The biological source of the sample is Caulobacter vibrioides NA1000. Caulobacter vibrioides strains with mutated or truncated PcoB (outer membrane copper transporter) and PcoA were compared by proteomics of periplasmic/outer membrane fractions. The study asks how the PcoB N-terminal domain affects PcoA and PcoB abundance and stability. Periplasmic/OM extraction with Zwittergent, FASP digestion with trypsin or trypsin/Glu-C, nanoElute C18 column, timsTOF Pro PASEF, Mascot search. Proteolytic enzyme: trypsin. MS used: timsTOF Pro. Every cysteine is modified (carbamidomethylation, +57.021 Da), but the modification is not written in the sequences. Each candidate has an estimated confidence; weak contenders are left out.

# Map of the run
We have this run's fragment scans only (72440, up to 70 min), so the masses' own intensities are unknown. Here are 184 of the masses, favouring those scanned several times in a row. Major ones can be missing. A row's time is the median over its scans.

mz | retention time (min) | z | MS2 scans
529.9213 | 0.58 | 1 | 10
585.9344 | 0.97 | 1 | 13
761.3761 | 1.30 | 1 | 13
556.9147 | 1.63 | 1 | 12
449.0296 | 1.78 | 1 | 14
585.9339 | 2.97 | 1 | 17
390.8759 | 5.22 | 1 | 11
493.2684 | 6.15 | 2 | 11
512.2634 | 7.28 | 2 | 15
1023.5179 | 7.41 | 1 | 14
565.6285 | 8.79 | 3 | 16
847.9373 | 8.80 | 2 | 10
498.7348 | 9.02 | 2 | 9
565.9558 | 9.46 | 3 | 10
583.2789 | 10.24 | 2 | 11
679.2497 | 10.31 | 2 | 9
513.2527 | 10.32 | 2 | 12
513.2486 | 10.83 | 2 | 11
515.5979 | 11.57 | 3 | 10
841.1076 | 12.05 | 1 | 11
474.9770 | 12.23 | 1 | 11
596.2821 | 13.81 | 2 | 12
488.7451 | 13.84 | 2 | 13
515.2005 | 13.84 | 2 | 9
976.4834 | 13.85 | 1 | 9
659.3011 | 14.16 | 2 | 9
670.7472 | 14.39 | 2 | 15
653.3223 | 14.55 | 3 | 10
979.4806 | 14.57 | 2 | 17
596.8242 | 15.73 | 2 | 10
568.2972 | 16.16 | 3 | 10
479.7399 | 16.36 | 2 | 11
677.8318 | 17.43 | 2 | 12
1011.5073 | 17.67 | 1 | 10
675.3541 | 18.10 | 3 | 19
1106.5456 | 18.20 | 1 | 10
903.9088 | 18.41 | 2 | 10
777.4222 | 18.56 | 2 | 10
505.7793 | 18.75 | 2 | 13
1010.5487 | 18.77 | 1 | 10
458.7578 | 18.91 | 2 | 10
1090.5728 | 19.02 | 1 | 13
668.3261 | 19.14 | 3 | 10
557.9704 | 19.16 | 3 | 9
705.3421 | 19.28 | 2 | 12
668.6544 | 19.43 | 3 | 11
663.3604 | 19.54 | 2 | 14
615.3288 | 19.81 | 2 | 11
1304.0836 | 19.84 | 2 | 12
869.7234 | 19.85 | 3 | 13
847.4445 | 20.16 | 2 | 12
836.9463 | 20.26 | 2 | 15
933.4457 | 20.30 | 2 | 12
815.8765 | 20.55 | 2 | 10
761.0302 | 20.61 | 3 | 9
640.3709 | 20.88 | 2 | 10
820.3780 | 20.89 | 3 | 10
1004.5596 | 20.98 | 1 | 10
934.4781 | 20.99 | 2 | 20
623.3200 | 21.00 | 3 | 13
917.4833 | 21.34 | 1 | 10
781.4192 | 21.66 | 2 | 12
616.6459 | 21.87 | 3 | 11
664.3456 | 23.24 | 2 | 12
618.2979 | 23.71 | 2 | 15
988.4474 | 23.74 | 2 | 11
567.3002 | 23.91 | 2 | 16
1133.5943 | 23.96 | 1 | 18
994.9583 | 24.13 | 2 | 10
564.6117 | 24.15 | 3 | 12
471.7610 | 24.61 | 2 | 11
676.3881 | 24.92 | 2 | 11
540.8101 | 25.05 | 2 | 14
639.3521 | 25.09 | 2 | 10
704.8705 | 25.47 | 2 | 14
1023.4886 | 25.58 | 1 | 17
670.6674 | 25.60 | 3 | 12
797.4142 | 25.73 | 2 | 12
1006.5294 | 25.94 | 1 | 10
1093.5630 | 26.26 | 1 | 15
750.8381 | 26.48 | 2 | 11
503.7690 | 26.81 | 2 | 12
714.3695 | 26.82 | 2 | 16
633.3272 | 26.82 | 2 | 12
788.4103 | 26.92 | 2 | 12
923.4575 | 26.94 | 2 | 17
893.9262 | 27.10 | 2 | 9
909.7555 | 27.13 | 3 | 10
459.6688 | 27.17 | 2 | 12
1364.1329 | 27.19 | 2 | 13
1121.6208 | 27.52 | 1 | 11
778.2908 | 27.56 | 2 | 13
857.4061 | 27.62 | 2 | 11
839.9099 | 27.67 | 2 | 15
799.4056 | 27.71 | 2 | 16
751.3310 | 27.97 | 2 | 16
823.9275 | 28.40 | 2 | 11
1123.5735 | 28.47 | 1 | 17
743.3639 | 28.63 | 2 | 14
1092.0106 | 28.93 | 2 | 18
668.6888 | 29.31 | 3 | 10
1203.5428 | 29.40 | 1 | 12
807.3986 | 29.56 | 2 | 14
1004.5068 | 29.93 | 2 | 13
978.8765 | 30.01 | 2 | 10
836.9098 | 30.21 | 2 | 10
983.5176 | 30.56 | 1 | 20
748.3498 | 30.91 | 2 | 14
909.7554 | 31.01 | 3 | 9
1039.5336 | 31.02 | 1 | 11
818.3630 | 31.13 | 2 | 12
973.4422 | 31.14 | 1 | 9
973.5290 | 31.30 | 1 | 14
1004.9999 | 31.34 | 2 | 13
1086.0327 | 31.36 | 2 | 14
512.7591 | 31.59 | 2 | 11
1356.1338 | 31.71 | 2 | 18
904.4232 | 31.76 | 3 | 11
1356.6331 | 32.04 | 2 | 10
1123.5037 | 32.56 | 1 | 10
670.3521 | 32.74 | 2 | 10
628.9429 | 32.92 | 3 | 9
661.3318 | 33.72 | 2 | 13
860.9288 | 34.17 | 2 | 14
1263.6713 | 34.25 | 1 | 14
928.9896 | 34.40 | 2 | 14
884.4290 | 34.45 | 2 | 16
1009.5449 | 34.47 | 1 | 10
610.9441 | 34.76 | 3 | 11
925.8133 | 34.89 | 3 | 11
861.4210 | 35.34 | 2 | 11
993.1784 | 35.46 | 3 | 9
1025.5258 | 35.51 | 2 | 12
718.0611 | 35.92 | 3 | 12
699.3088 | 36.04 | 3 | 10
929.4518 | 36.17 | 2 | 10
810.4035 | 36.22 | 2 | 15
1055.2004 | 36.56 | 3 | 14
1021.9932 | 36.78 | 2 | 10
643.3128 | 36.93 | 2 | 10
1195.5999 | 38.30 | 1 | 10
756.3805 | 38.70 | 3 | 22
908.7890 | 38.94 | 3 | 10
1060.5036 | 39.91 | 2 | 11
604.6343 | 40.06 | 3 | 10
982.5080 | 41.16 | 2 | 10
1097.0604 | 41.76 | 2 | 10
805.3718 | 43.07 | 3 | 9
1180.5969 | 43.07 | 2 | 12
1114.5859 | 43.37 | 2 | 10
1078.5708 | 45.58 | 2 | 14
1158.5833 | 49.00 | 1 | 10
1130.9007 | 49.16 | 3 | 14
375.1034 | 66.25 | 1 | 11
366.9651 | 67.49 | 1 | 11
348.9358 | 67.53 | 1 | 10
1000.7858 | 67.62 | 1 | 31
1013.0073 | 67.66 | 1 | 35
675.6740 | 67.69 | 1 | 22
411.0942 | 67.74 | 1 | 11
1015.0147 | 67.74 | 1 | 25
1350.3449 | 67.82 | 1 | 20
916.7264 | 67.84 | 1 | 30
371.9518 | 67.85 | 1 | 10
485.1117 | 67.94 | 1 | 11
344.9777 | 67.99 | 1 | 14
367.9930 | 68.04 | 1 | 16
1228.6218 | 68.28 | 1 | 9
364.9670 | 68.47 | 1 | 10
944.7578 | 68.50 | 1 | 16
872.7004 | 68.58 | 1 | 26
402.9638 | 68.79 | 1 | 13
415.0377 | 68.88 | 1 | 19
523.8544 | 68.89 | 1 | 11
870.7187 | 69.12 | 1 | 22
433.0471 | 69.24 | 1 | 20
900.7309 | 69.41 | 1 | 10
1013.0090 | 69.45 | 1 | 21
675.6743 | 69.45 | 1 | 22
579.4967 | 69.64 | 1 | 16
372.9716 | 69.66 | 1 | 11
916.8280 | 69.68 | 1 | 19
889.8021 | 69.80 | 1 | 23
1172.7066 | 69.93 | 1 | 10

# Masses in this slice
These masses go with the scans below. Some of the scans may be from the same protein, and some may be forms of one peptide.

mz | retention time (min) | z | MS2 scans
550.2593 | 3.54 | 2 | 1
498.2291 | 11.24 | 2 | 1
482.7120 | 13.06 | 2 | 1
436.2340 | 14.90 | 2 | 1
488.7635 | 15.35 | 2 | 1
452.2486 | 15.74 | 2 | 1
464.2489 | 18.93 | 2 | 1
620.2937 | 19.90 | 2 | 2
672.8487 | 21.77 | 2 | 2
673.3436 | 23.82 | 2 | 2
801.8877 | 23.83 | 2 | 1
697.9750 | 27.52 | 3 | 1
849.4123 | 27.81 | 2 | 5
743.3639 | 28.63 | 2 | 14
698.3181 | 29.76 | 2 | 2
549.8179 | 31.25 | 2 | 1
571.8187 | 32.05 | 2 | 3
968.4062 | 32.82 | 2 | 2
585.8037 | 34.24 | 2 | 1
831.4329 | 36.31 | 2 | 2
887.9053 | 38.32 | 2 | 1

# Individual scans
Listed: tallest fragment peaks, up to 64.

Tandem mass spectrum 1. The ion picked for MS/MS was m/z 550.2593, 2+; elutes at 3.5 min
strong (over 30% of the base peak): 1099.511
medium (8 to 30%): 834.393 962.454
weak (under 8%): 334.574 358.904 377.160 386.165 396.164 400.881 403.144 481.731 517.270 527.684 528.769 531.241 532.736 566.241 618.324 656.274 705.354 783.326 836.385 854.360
Possible identities:
- HQESTAEAAR (firm, 99%)
Source protein: Bifunctional uridylyltransferase/uridylyl-removing enzyme (glnD, B8GWX0)
Identified fragments:
mz,ion
1099.511,precursor
834.393,y8
962.454,y9
705.354,y7
377.160,b3-H2O
517.270,y5
783.326,b7
481.731,y9++
618.324,y6
854.360,b8

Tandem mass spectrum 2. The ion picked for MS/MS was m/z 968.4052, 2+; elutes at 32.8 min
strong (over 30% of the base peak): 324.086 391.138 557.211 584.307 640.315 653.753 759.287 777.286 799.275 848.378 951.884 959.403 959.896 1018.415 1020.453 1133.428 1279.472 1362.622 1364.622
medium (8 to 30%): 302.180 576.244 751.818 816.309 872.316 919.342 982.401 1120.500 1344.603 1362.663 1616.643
Possible identities:
- DENNTNQTTDYGFNFR (good, 90%)
Source protein: TonB-dependent receptor (CCNA_02895, A0A0H3CBQ7)
Identified fragments:
mz,ion
959.896,precursor-NH3++
640.315,y5
1018.415,b9
1133.428,b10
799.275,b7-NH3
959.403,precursor-H2O++
1279.472,b11-NH3
816.309,b7
1120.500,y9
1344.603,y11-H2O

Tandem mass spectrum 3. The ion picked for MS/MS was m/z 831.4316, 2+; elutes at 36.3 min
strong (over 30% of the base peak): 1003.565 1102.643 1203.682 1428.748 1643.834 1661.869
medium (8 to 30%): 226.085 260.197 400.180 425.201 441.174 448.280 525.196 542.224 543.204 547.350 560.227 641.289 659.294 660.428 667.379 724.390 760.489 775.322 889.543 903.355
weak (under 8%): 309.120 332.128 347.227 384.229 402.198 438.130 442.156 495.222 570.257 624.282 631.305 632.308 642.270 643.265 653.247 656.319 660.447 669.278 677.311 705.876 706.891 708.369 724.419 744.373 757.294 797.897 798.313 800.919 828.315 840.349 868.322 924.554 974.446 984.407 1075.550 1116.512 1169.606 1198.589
Possible identities:
- SENQTVDEVIVTSIK (firm, 99%)
Source protein: TonB-dependent receptor (CCNA_02895, A0A0H3CBQ7)
Identified fragments:
mz,ion
1203.682,y11
1003.565,y9
1428.748,y13-NH3
1102.643,y10
659.294,b6
560.227,b5
641.289,b6-H2O
448.280,y4
260.197,y2
547.350,y5
660.428,y6
543.204,b5-NH3
542.224,b5-H2O
903.355,b8
441.174,b4-H2O
442.156,b4-NH3
757.294,b7-NH3
642.270,b6-NH3
631.305,a6
347.227,y3

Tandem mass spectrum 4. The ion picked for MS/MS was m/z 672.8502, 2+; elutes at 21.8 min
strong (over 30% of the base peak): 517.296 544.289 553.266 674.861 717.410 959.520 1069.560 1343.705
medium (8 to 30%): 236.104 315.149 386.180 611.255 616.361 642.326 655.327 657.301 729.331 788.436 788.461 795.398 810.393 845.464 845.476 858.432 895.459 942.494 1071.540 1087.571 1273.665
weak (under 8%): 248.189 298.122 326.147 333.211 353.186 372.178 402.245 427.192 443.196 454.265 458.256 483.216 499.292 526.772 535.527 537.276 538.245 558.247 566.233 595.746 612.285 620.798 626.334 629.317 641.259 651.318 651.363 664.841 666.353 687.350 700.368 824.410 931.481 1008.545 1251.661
Possible identities:
- AWQNGATVPSSVK (firm, 99%)
Source protein: TonB-dependent receptor (CCNA_02895, A0A0H3CBQ7)
Identified fragments:
mz,ion
517.296,y5
717.410,y7
1069.560,y11-H2O
544.289,y11++
959.520,y10
845.476,y9
1273.665,y12
386.180,b3
788.461,y8
1087.571,y11
616.361,y6
729.331,b7
942.494,y10-NH3
810.393,b8-H2O
611.255,b6-NH3
499.292,y5-H2O
333.211,y3

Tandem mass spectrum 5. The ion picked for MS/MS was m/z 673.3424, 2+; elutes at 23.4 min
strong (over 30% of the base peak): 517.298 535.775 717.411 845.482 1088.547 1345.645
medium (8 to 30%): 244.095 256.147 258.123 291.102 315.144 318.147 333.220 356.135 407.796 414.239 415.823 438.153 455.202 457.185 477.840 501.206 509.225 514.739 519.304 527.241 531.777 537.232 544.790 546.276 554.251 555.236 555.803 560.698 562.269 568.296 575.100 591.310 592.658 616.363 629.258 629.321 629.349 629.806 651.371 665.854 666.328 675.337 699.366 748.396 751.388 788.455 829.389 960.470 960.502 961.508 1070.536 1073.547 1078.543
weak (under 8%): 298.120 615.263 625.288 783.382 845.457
Against scan 4, this peptide measures about 0.98 Da heavier. The peaks in common include that scan's y3, y5, y6, y7, y8 and y9. Shifted by that mass, divided by the ion's charge: scan 4's y10 to 960.502, y11 to 1088.547, y11++ to 544.790.
Possible identities:
- AWQN[Deamidated]GATVPSSVK (firm, 98%)
Source protein: TonB-dependent receptor (CCNA_02895, A0A0H3CBQ7)
Identified fragments:
mz,ion
517.298,y5
535.775,y11-H2O++
717.411,y7
1088.547,y11
845.482,y9
258.123,b2
315.144,internal WQ
1070.536,y11-H2O
961.508,y10 isotope
333.220,y3
960.502,y10
788.455,y8
414.239,y9-H2O++
629.321,y12-NH3++
829.389,b8
544.790,y11++
501.206,b4
629.258,b6
616.363,y6
244.095,internal QN[Deamidated]

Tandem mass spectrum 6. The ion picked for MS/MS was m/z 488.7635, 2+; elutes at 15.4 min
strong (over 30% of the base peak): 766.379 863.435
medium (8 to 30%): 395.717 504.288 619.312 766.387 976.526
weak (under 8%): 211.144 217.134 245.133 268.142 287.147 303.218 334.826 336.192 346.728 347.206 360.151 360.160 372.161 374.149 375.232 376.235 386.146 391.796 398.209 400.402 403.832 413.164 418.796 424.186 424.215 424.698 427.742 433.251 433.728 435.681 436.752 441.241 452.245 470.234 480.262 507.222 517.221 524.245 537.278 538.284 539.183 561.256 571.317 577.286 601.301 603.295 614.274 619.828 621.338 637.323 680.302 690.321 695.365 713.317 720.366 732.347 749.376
Possible identities:
- LPFDSNKR (firm, 98%)
Source protein: TonB-dependent receptor (CCNA_02895, A0A0H3CBQ7)
Identified fragments:
mz,ion
863.435,y7
619.312,y5
976.526,precursor
504.288,y4
766.387,y6
601.301,y5-H2O
303.218,y2
211.144,b2

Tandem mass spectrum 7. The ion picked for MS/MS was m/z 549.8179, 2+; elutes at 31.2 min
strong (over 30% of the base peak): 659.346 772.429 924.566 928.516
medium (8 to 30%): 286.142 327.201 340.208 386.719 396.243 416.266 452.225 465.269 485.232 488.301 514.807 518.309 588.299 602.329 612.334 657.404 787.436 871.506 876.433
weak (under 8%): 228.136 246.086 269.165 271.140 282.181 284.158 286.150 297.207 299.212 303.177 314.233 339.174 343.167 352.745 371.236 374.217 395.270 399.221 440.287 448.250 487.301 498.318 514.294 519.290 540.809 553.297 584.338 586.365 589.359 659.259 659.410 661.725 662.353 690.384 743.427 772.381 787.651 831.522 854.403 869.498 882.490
Possible identities:
- AVGVIGDIAAGR (firm, 99%)
Source protein: Bifunctional uridylyltransferase/uridylyl-removing enzyme (glnD, B8GWX0)
Identified fragments:
mz,ion
928.516,y10
772.429,y8
659.346,y7
602.329,y6
327.201,b4
286.142,internal IGD
612.334,b7
871.506,y9
386.719,y8++
374.217,y4
487.301,y5
286.150,y3-NH3
514.294,y11++
228.136,b3
399.221,internal IGDI
303.177,y3
540.809,precursor-H2O++
440.287,b5
584.338,a7

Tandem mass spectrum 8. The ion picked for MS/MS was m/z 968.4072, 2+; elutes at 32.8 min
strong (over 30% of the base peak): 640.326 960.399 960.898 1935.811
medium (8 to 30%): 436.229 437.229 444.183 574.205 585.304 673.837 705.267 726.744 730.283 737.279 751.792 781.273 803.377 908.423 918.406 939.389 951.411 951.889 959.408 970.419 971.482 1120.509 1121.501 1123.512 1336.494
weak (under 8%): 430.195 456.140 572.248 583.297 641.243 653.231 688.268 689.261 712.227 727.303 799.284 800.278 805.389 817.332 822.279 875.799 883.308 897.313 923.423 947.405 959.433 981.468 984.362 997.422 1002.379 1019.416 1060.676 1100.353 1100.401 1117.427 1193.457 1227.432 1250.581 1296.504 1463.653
Possible identities:
- DENNTNQTTDYGFNFR (firm, 99%)
Source protein: TonB-dependent receptor (CCNA_02895, A0A0H3CBQ7)
Identified fragments:
mz,ion
1935.811,precursor
640.326,y5
803.377,y6
574.205,b5
918.406,y7
1120.509,y9
444.183,internal NNTN
1336.494,b12-NH3
436.229,y3
959.408,precursor-H2O++
456.140,b4-NH3
1463.653,y12
583.297,y4
1296.504,b11
799.284,b7-NH3

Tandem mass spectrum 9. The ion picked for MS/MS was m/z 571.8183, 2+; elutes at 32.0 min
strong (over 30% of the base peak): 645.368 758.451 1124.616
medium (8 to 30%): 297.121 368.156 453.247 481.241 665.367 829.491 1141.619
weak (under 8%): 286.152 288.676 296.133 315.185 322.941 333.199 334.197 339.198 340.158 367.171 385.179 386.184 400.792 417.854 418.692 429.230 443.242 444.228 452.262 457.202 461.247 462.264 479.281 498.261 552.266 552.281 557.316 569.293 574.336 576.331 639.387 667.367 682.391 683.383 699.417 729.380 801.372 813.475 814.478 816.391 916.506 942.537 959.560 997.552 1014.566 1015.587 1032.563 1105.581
Possible identities:
- QGQALALQWK (firm, 99%)
Source protein: TonB-dependent receptor (CCNA_02895, A0A0H3CBQ7)
Identified fragments:
mz,ion
645.368,y5
758.451,y6
829.491,y7
481.241,b5-NH3
368.156,b4-NH3
665.367,b7-NH3
297.121,b3-NH3
461.247,y3
444.228,y3-NH3
574.336,y4
498.261,b5
286.152,a3
682.391,b7
479.281,y8++
1014.566,y9
385.179,b4
569.293,b6
552.281,b6-NH3
367.171,b4-H2O
296.133,b3-H2O
997.552,y9-NH3
557.316,y4-NH3

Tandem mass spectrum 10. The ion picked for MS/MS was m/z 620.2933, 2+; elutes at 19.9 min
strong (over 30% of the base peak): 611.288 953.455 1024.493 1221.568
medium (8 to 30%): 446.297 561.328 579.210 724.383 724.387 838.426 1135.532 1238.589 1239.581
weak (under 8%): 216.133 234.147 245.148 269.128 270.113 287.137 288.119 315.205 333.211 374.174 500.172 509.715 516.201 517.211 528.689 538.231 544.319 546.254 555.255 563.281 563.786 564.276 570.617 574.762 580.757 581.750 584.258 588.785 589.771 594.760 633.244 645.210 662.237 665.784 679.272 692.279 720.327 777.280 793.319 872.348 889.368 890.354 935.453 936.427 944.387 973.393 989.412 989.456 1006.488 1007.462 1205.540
Possible identities:
- NTADNYDLVSK (firm, 99%)
Source protein: TonB-dependent receptor (CCNA_02895, A0A0H3CBQ7)
Identified fragments:
mz,ion
1024.493,y9
953.455,y8
611.288,precursor-H2O++
1239.581,precursor
561.328,y5
724.387,y6
446.297,y4
838.426,y7
234.147,y2
270.113,b3-NH3
269.128,b3-H2O
563.786,y10++ isotope
216.133,y2-H2O
1007.462,y9-NH3
563.281,y10++
287.137,b3
989.412,b9-NH3
679.272,b6
516.201,b5
333.211,y3
889.368,b8-H2O
288.119,internal TAD
1006.488,y9-H2O
777.280,b7-NH3
890.354,b8-NH3
662.237,b6-NH3
315.205,y3-H2O
936.427,y8-NH3
935.453,y8-H2O

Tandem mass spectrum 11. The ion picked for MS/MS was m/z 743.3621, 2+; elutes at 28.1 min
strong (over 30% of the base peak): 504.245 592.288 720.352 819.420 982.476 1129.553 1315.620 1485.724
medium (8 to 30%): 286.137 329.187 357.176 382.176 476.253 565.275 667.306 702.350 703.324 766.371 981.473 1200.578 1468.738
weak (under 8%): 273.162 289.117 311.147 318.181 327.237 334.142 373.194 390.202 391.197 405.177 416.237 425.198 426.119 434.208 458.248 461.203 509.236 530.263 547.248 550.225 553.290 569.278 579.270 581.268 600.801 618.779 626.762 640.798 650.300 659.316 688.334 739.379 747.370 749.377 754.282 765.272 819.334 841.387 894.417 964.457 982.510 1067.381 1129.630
Possible identities:
- AVDAFYVQTTEGGK (firm, 99%)
Source protein: Bifunctional uridylyltransferase/uridylyl-removing enzyme (glnD, B8GWX0)
Identified fragments:
mz,ion
982.476,y9
819.420,y8
1129.553,y10
1485.724,precursor
720.352,y7
1315.620,y12
592.288,y6
504.245,b5
667.306,b6
382.176,internal AFY
357.176,b4
565.275,y10++
766.371,b7
703.324,y7-NH3
702.350,y7-H2O
286.137,b3
1200.578,y11
390.202,y4
600.801,y11++
391.197,internal YVQ
964.457,y9-H2O

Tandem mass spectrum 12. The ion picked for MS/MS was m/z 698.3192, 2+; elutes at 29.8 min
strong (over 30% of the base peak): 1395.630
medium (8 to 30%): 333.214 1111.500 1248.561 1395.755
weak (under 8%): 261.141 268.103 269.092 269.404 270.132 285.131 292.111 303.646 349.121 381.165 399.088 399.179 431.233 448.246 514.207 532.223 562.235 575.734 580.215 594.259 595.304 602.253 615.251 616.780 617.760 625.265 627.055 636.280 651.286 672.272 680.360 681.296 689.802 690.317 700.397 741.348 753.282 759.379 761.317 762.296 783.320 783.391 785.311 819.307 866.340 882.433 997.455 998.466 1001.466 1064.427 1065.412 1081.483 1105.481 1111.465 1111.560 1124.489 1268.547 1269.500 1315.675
Possible identities:
- FHNDTWFDSVK (firm, 99%)
Source protein: TonB-dependent receptor (CCNA_02895, A0A0H3CBQ7)
Identified fragments:
mz,ion
1395.630,precursor
1248.561,y10
1111.500,y9
333.214,y3
689.802,precursor-NH3++
399.179,b3
514.207,b4
997.455,y8
285.131,b2
625.265,b10++
595.304,y5
448.246,y4
882.433,y7
575.734,b9++
381.165,b3-H2O
615.251,b5
532.223,b8++
783.320,b6-H2O

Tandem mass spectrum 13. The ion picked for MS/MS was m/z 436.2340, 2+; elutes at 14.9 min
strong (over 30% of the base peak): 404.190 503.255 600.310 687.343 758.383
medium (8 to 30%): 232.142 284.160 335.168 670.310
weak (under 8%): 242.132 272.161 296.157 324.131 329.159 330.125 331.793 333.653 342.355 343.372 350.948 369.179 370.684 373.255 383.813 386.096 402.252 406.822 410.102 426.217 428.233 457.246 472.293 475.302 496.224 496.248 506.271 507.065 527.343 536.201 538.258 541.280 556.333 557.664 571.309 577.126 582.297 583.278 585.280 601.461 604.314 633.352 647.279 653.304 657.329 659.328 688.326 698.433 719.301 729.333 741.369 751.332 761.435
Possible identities:
- IASPVGDGR (firm, 99%)
Source protein: TonB-dependent receptor (CCNA_02895, A0A0H3CBQ7)
Identified fragments:
mz,ion
687.343,y7
600.310,y6
503.255,y5
758.383,y8
404.190,y4
670.310,y7-NH3
335.168,y7-H2O++
232.142,y2
284.160,internal SPV
582.297,y6-H2O
370.684,y8-H2O++
583.278,y6-NH3
329.159,y3-H2O
272.161,b3
369.179,internal PVGD

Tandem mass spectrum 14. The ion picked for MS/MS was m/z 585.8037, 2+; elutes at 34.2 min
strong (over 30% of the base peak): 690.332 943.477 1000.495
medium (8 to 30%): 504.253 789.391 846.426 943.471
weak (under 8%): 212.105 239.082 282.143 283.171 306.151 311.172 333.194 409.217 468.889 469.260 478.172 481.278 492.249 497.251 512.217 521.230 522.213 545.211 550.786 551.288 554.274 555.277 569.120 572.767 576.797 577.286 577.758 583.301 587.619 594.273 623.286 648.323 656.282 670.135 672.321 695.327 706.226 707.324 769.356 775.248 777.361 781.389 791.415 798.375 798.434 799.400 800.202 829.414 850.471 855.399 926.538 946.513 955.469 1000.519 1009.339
Possible identities:
- AVGPGVWNGWK (firm, 99%)
Source protein: Bifunctional uridylyltransferase/uridylyl-removing enzyme (glnD, B8GWX0)
Identified fragments:
mz,ion
1000.495,y9
943.477,y8
690.332,y5
846.426,y7
504.253,y4
789.391,y6
576.797,precursor-H2O++
481.278,b6
492.249,y9-NH3++
333.194,y2
311.172,internal VGPG
554.274,internal PGVWN
781.389,b8
577.286,precursor-NH3++
829.414,y7-NH3

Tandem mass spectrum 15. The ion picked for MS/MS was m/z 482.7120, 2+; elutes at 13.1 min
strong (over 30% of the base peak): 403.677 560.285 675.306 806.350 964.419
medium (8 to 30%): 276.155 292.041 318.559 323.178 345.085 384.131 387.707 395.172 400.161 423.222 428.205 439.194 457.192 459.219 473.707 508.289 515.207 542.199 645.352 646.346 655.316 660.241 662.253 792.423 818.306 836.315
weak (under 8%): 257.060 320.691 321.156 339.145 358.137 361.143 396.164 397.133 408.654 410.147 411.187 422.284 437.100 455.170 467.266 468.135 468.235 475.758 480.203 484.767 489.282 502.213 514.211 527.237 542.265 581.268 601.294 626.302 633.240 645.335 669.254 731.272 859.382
Possible identities:
- SAMDHFEK (firm, 99%)
Source protein: TonB-dependent receptor (CCNA_02895, A0A0H3CBQ7)
Identified fragments:
mz,ion
806.350,y6
675.306,y5
964.419,precursor
403.677,y6++
560.285,y4
400.161,internal DHF
384.131,internal MDH
439.194,y7++
473.707,precursor-H2O++
818.306,b7
423.222,y3
542.199,b5
276.155,y2
455.170,internal AMDH
859.382,y7-H2O
542.265,y4-H2O

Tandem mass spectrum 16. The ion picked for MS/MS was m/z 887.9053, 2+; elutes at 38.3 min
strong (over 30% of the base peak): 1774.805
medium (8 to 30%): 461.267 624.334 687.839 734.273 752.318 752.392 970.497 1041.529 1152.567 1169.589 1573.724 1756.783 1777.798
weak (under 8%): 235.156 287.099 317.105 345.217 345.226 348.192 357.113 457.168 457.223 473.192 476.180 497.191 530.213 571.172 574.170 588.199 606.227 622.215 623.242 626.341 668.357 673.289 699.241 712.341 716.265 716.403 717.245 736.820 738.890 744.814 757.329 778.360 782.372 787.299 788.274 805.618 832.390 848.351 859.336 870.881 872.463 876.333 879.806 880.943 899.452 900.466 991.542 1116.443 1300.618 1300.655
Possible identities:
- SNDGTMQAAFQYLNSK (firm, 99%)
Source protein: TonB-dependent receptor (CCNA_02895, A0A0H3CBQ7)
Identified fragments:
mz,ion
1774.805,precursor
1041.529,y9
752.392,y6
970.497,y8
624.334,y5
734.273,b7
1169.589,y10
461.267,y4
1152.567,y10-NH3
1573.724,y14
717.245,b7-NH3
716.265,b7-H2O
348.192,y3
457.168,b5-H2O
787.299,b8-H2O
899.452,y7
859.336,b9-NH3
287.099,internal NDG
317.105,b3
1300.618,y11
588.199,b6-H2O
876.333,b9
606.227,b6
788.274,b8-NH3
848.351,a9
778.360,y14-H2O++

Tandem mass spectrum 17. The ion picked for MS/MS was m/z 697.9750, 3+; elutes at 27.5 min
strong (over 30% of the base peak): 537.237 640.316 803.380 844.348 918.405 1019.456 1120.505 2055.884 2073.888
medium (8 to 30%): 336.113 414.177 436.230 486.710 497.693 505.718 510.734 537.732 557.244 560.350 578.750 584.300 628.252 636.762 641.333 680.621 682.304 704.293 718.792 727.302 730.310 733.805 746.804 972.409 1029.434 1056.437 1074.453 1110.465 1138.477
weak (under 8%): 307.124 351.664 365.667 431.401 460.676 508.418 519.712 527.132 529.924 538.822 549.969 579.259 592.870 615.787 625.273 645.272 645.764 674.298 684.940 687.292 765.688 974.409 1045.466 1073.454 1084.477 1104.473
Against scan 8, the neutral mass is about 156.10 Da heavier. Recurring here: that scan's y3, y5, y6, y7 and y9. Moved by the same mass: that scan's b5 to 730.310 (b6 here).
Possible identities:
- RDENNTNQTTDYGFNFR (firm, 99%)
Source protein: TonB-dependent receptor (CCNA_02895, A0A0H3CBQ7)
Identified fragments:
mz,ion
640.316,y5
803.380,y6
844.348,b7
1120.505,y9
918.405,y7
1019.456,y8
537.237,b9++
578.750,b10-H2O++
972.409,b8
486.710,b8++
1056.437,b9-NH3
746.804,b13-NH3++
730.310,b6
436.230,y3
636.762,b11-NH3++
615.787,y10-H2O++
1073.454,b9
1045.466,a9
645.272,b11++

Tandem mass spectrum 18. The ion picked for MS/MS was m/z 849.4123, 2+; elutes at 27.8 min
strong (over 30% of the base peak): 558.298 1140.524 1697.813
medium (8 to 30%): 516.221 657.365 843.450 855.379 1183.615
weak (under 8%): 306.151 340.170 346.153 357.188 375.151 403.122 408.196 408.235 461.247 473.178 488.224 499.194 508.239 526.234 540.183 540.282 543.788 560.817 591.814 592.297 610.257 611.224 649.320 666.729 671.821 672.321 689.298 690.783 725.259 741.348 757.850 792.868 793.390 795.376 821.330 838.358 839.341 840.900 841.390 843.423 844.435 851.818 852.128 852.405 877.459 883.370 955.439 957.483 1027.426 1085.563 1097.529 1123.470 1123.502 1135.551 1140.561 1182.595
Possible identities:
- LAGNCPQNWVPSAQR (firm, 99%)
Source protein: TonB-dependent receptor (CCNA_02895, A0A0H3CBQ7)
Identified fragments:
mz,ion
1697.813,precursor
558.298,y5
1140.524,b10
657.365,y6
516.221,b5
855.379,b8
843.450,y7
1182.595,y10
499.194,b5-NH3
1123.502,b10-NH3
461.247,y4
957.483,y8
1085.563,y9
741.348,b7
540.282,y5-H2O
840.900,precursor-NH3++
357.188,y3-NH3
672.321,y11++ isotope
671.821,y11++
792.868,y14++
838.358,b8-NH3
591.814,y10++

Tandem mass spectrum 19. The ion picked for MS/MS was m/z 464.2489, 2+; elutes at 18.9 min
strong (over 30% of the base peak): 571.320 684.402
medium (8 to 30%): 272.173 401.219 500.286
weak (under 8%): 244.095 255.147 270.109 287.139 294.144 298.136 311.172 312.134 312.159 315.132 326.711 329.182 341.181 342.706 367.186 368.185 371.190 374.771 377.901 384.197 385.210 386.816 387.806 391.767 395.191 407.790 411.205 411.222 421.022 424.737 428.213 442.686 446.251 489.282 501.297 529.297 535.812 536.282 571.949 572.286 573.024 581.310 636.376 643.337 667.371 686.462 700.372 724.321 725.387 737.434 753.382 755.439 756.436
Possible identities:
- GDALAVEPR (firm, 99%)
Source protein: Bifunctional uridylyltransferase/uridylyl-removing enzyme (glnD, B8GWX0)
Identified fragments:
mz,ion
571.320,y5
684.402,y6
500.286,y4
272.173,y2
401.219,y3
255.147,y2-NH3
755.439,y7
428.213,b5
244.095,b3
342.706,y6++
667.371,y6-NH3
725.387,a8
737.434,y7-H2O
753.382,b8

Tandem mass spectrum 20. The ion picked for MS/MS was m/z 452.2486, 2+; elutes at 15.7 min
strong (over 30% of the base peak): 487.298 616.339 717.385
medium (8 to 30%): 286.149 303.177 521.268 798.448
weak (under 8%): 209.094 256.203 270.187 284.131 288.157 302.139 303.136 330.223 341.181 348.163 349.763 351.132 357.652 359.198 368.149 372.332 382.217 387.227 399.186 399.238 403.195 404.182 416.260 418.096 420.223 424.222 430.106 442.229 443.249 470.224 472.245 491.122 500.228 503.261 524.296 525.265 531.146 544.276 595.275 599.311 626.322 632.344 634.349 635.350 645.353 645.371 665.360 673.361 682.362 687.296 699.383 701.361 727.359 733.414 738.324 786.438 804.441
Possible identities:
- SVTEALQR (firm, 99%)
Source protein: TonB-dependent receptor (CCNA_02895, A0A0H3CBQ7)
Identified fragments:
mz,ion
717.385,y6
487.298,y4
616.339,y5
286.149,y2-NH3
303.177,y2
798.448,y7-H2O
699.383,y6-H2O
416.260,y3
399.238,y3-NH3
443.249,precursor-H2O++
359.198,y6++
470.224,b5-H2O
288.157,b3
599.311,y5-NH3
399.186,b4-H2O
442.229,internal EALQ

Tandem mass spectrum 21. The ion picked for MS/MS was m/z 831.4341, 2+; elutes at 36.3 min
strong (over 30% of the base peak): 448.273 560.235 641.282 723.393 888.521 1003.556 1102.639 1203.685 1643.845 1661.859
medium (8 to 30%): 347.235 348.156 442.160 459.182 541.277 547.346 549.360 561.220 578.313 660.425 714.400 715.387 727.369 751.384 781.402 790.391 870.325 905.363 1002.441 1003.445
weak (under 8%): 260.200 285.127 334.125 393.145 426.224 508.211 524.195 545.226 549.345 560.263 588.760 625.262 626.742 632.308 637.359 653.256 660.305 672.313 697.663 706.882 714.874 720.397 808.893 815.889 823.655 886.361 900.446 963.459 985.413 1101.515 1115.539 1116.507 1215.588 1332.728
The same precursor as scan 3 and at about the same time. Recurring here: that scan's y2, y3, y4, y5, y6, y9, y10 and y11.
Possible identities:
- SENQTVDEVIVTSIK (firm, 99%)
Source protein: TonB-dependent receptor (CCNA_02895, A0A0H3CBQ7)
Identified fragments:
mz,ion
1661.859,precursor
1003.556,y9
723.393,y13++
641.282,b6-H2O
1203.685,y11
448.273,y4
1102.639,y10
560.235,b5
660.425,y6
459.182,b4
547.346,y5
347.235,y3
442.160,b4-NH3
1003.445,b9 isotope
714.400,y13-H2O++
1002.441,b9
260.200,y2
714.874,y13-NH3++
985.413,b9-NH3
1115.539,b10

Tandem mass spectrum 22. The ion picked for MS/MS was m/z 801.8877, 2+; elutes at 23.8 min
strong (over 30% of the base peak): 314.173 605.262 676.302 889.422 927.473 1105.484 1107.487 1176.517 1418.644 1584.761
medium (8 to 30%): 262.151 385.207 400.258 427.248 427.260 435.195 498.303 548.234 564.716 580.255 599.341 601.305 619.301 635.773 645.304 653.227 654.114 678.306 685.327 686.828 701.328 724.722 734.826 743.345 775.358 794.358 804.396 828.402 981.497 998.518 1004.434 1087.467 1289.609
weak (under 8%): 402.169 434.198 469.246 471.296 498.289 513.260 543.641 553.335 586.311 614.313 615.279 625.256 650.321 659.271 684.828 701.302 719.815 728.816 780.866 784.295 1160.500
Possible identities:
- AIEIATDNVAGNGDSR (firm, 99%)
Source protein: TonB-dependent receptor (CCNA_02895, A0A0H3CBQ7)
Identified fragments:
mz,ion
676.302,y7
1176.517,y12
1418.644,y14
889.422,y9
605.262,y6
1105.484,y11
314.173,b3
927.473,b9
645.304,y13++
1289.609,y13
775.358,y8
998.518,b10
599.341,b6
262.151,y2
427.260,b4
1087.467,y11-H2O
580.255,y12-NH3++
548.234,y5
1004.434,y10
701.328,y14-NH3++
828.402,b8
981.497,b10-NH3
434.198,y4
659.271,y7-NH3
498.289,b5

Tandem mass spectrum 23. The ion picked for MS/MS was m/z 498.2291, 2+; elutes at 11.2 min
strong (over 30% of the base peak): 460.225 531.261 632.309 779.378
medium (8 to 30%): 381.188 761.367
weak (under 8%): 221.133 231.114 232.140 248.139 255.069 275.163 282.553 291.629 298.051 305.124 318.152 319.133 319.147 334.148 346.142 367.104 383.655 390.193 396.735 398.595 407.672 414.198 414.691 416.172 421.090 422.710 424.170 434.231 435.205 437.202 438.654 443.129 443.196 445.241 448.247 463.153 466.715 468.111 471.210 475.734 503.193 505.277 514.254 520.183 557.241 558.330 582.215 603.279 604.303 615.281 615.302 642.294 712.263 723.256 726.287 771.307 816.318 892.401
Possible identities:
- DTFTANNGR (firm, 99%)
Source protein: TonB-dependent receptor (CCNA_02895, A0A0H3CBQ7)
Identified fragments:
mz,ion
632.309,y6
531.261,y5
779.378,y7
460.225,y4
761.367,y7-H2O
381.188,y7-H2O++
346.142,b3-H2O
232.140,y2
615.281,y6-NH3
390.193,y7++
443.196,y4-NH3

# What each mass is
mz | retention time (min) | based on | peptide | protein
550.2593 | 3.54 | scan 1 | HQESTAEAAR | glnD
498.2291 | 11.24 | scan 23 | DTFTANNGR | TonB-dependent receptor (A0A0H3CBQ7)
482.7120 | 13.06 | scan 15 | SAMDHFEK | TonB-dependent receptor (A0A0H3CBQ7)
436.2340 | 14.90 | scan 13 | IASPVGDGR | TonB-dependent receptor (A0A0H3CBQ7)
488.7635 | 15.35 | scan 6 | LPFDSNKR | TonB-dependent receptor (A0A0H3CBQ7)
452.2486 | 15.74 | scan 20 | SVTEALQR | TonB-dependent receptor (A0A0H3CBQ7)
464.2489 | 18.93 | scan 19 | GDALAVEPR | glnD
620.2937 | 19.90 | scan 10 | NTADNYDLVSK | TonB-dependent receptor (A0A0H3CBQ7)
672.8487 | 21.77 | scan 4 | AWQNGATVPSSVK | TonB-dependent receptor (A0A0H3CBQ7)
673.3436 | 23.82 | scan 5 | AWQN[Deamidated]GATVPSSVK | TonB-dependent receptor (A0A0H3CBQ7)
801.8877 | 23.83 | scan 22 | AIEIATDNVAGNGDSR | TonB-dependent receptor (A0A0H3CBQ7)
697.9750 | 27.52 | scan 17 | RDENNTNQTTDYGFNFR | TonB-dependent receptor (A0A0H3CBQ7)
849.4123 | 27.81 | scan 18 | LAGNCPQNWVPSAQR | TonB-dependent receptor (A0A0H3CBQ7)
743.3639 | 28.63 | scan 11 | AVDAFYVQTTEGGK | glnD
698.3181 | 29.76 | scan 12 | FHNDTWFDSVK | TonB-dependent receptor (A0A0H3CBQ7)
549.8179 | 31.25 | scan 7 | AVGVIGDIAAGR | glnD
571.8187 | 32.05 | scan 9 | QGQALALQWK | TonB-dependent receptor (A0A0H3CBQ7)
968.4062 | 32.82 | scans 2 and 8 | DENNTNQTTDYGFNFR | TonB-dependent receptor (A0A0H3CBQ7)
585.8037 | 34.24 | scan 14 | AVGPGVWNGWK | glnD
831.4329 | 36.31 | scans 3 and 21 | SENQTVDEVIVTSIK | TonB-dependent receptor (A0A0H3CBQ7)
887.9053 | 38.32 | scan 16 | SNDGTMQAAFQYLNSK | TonB-dependent receptor (A0A0H3CBQ7)

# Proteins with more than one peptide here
- Scans 1, 7, 11, 14 and 19: 5 peptides of Bifunctional uridylyltransferase/uridylyl-removing enzyme (glnD, B8GWX0). These scans cover residues 503-514, 628-638, 668-677, 811-819 and 886-899 of its 940 residues.
- Scans 2, 3, 4, 5, 6, 8, 9, 10, 12, 13, 15, 16, 17, 18, 20, 21, 22 and 23: 15 peptides of TonB-dependent receptor (CCNA_02895, A0A0H3CBQ7). These scans cover residues 45-59, 91-98, 139-147, 187-194, 291-316, 325-340, 389-405, 494-501, 517-527, 594-602, 608-618, 631-645 and 752-764 of its 1073 residues.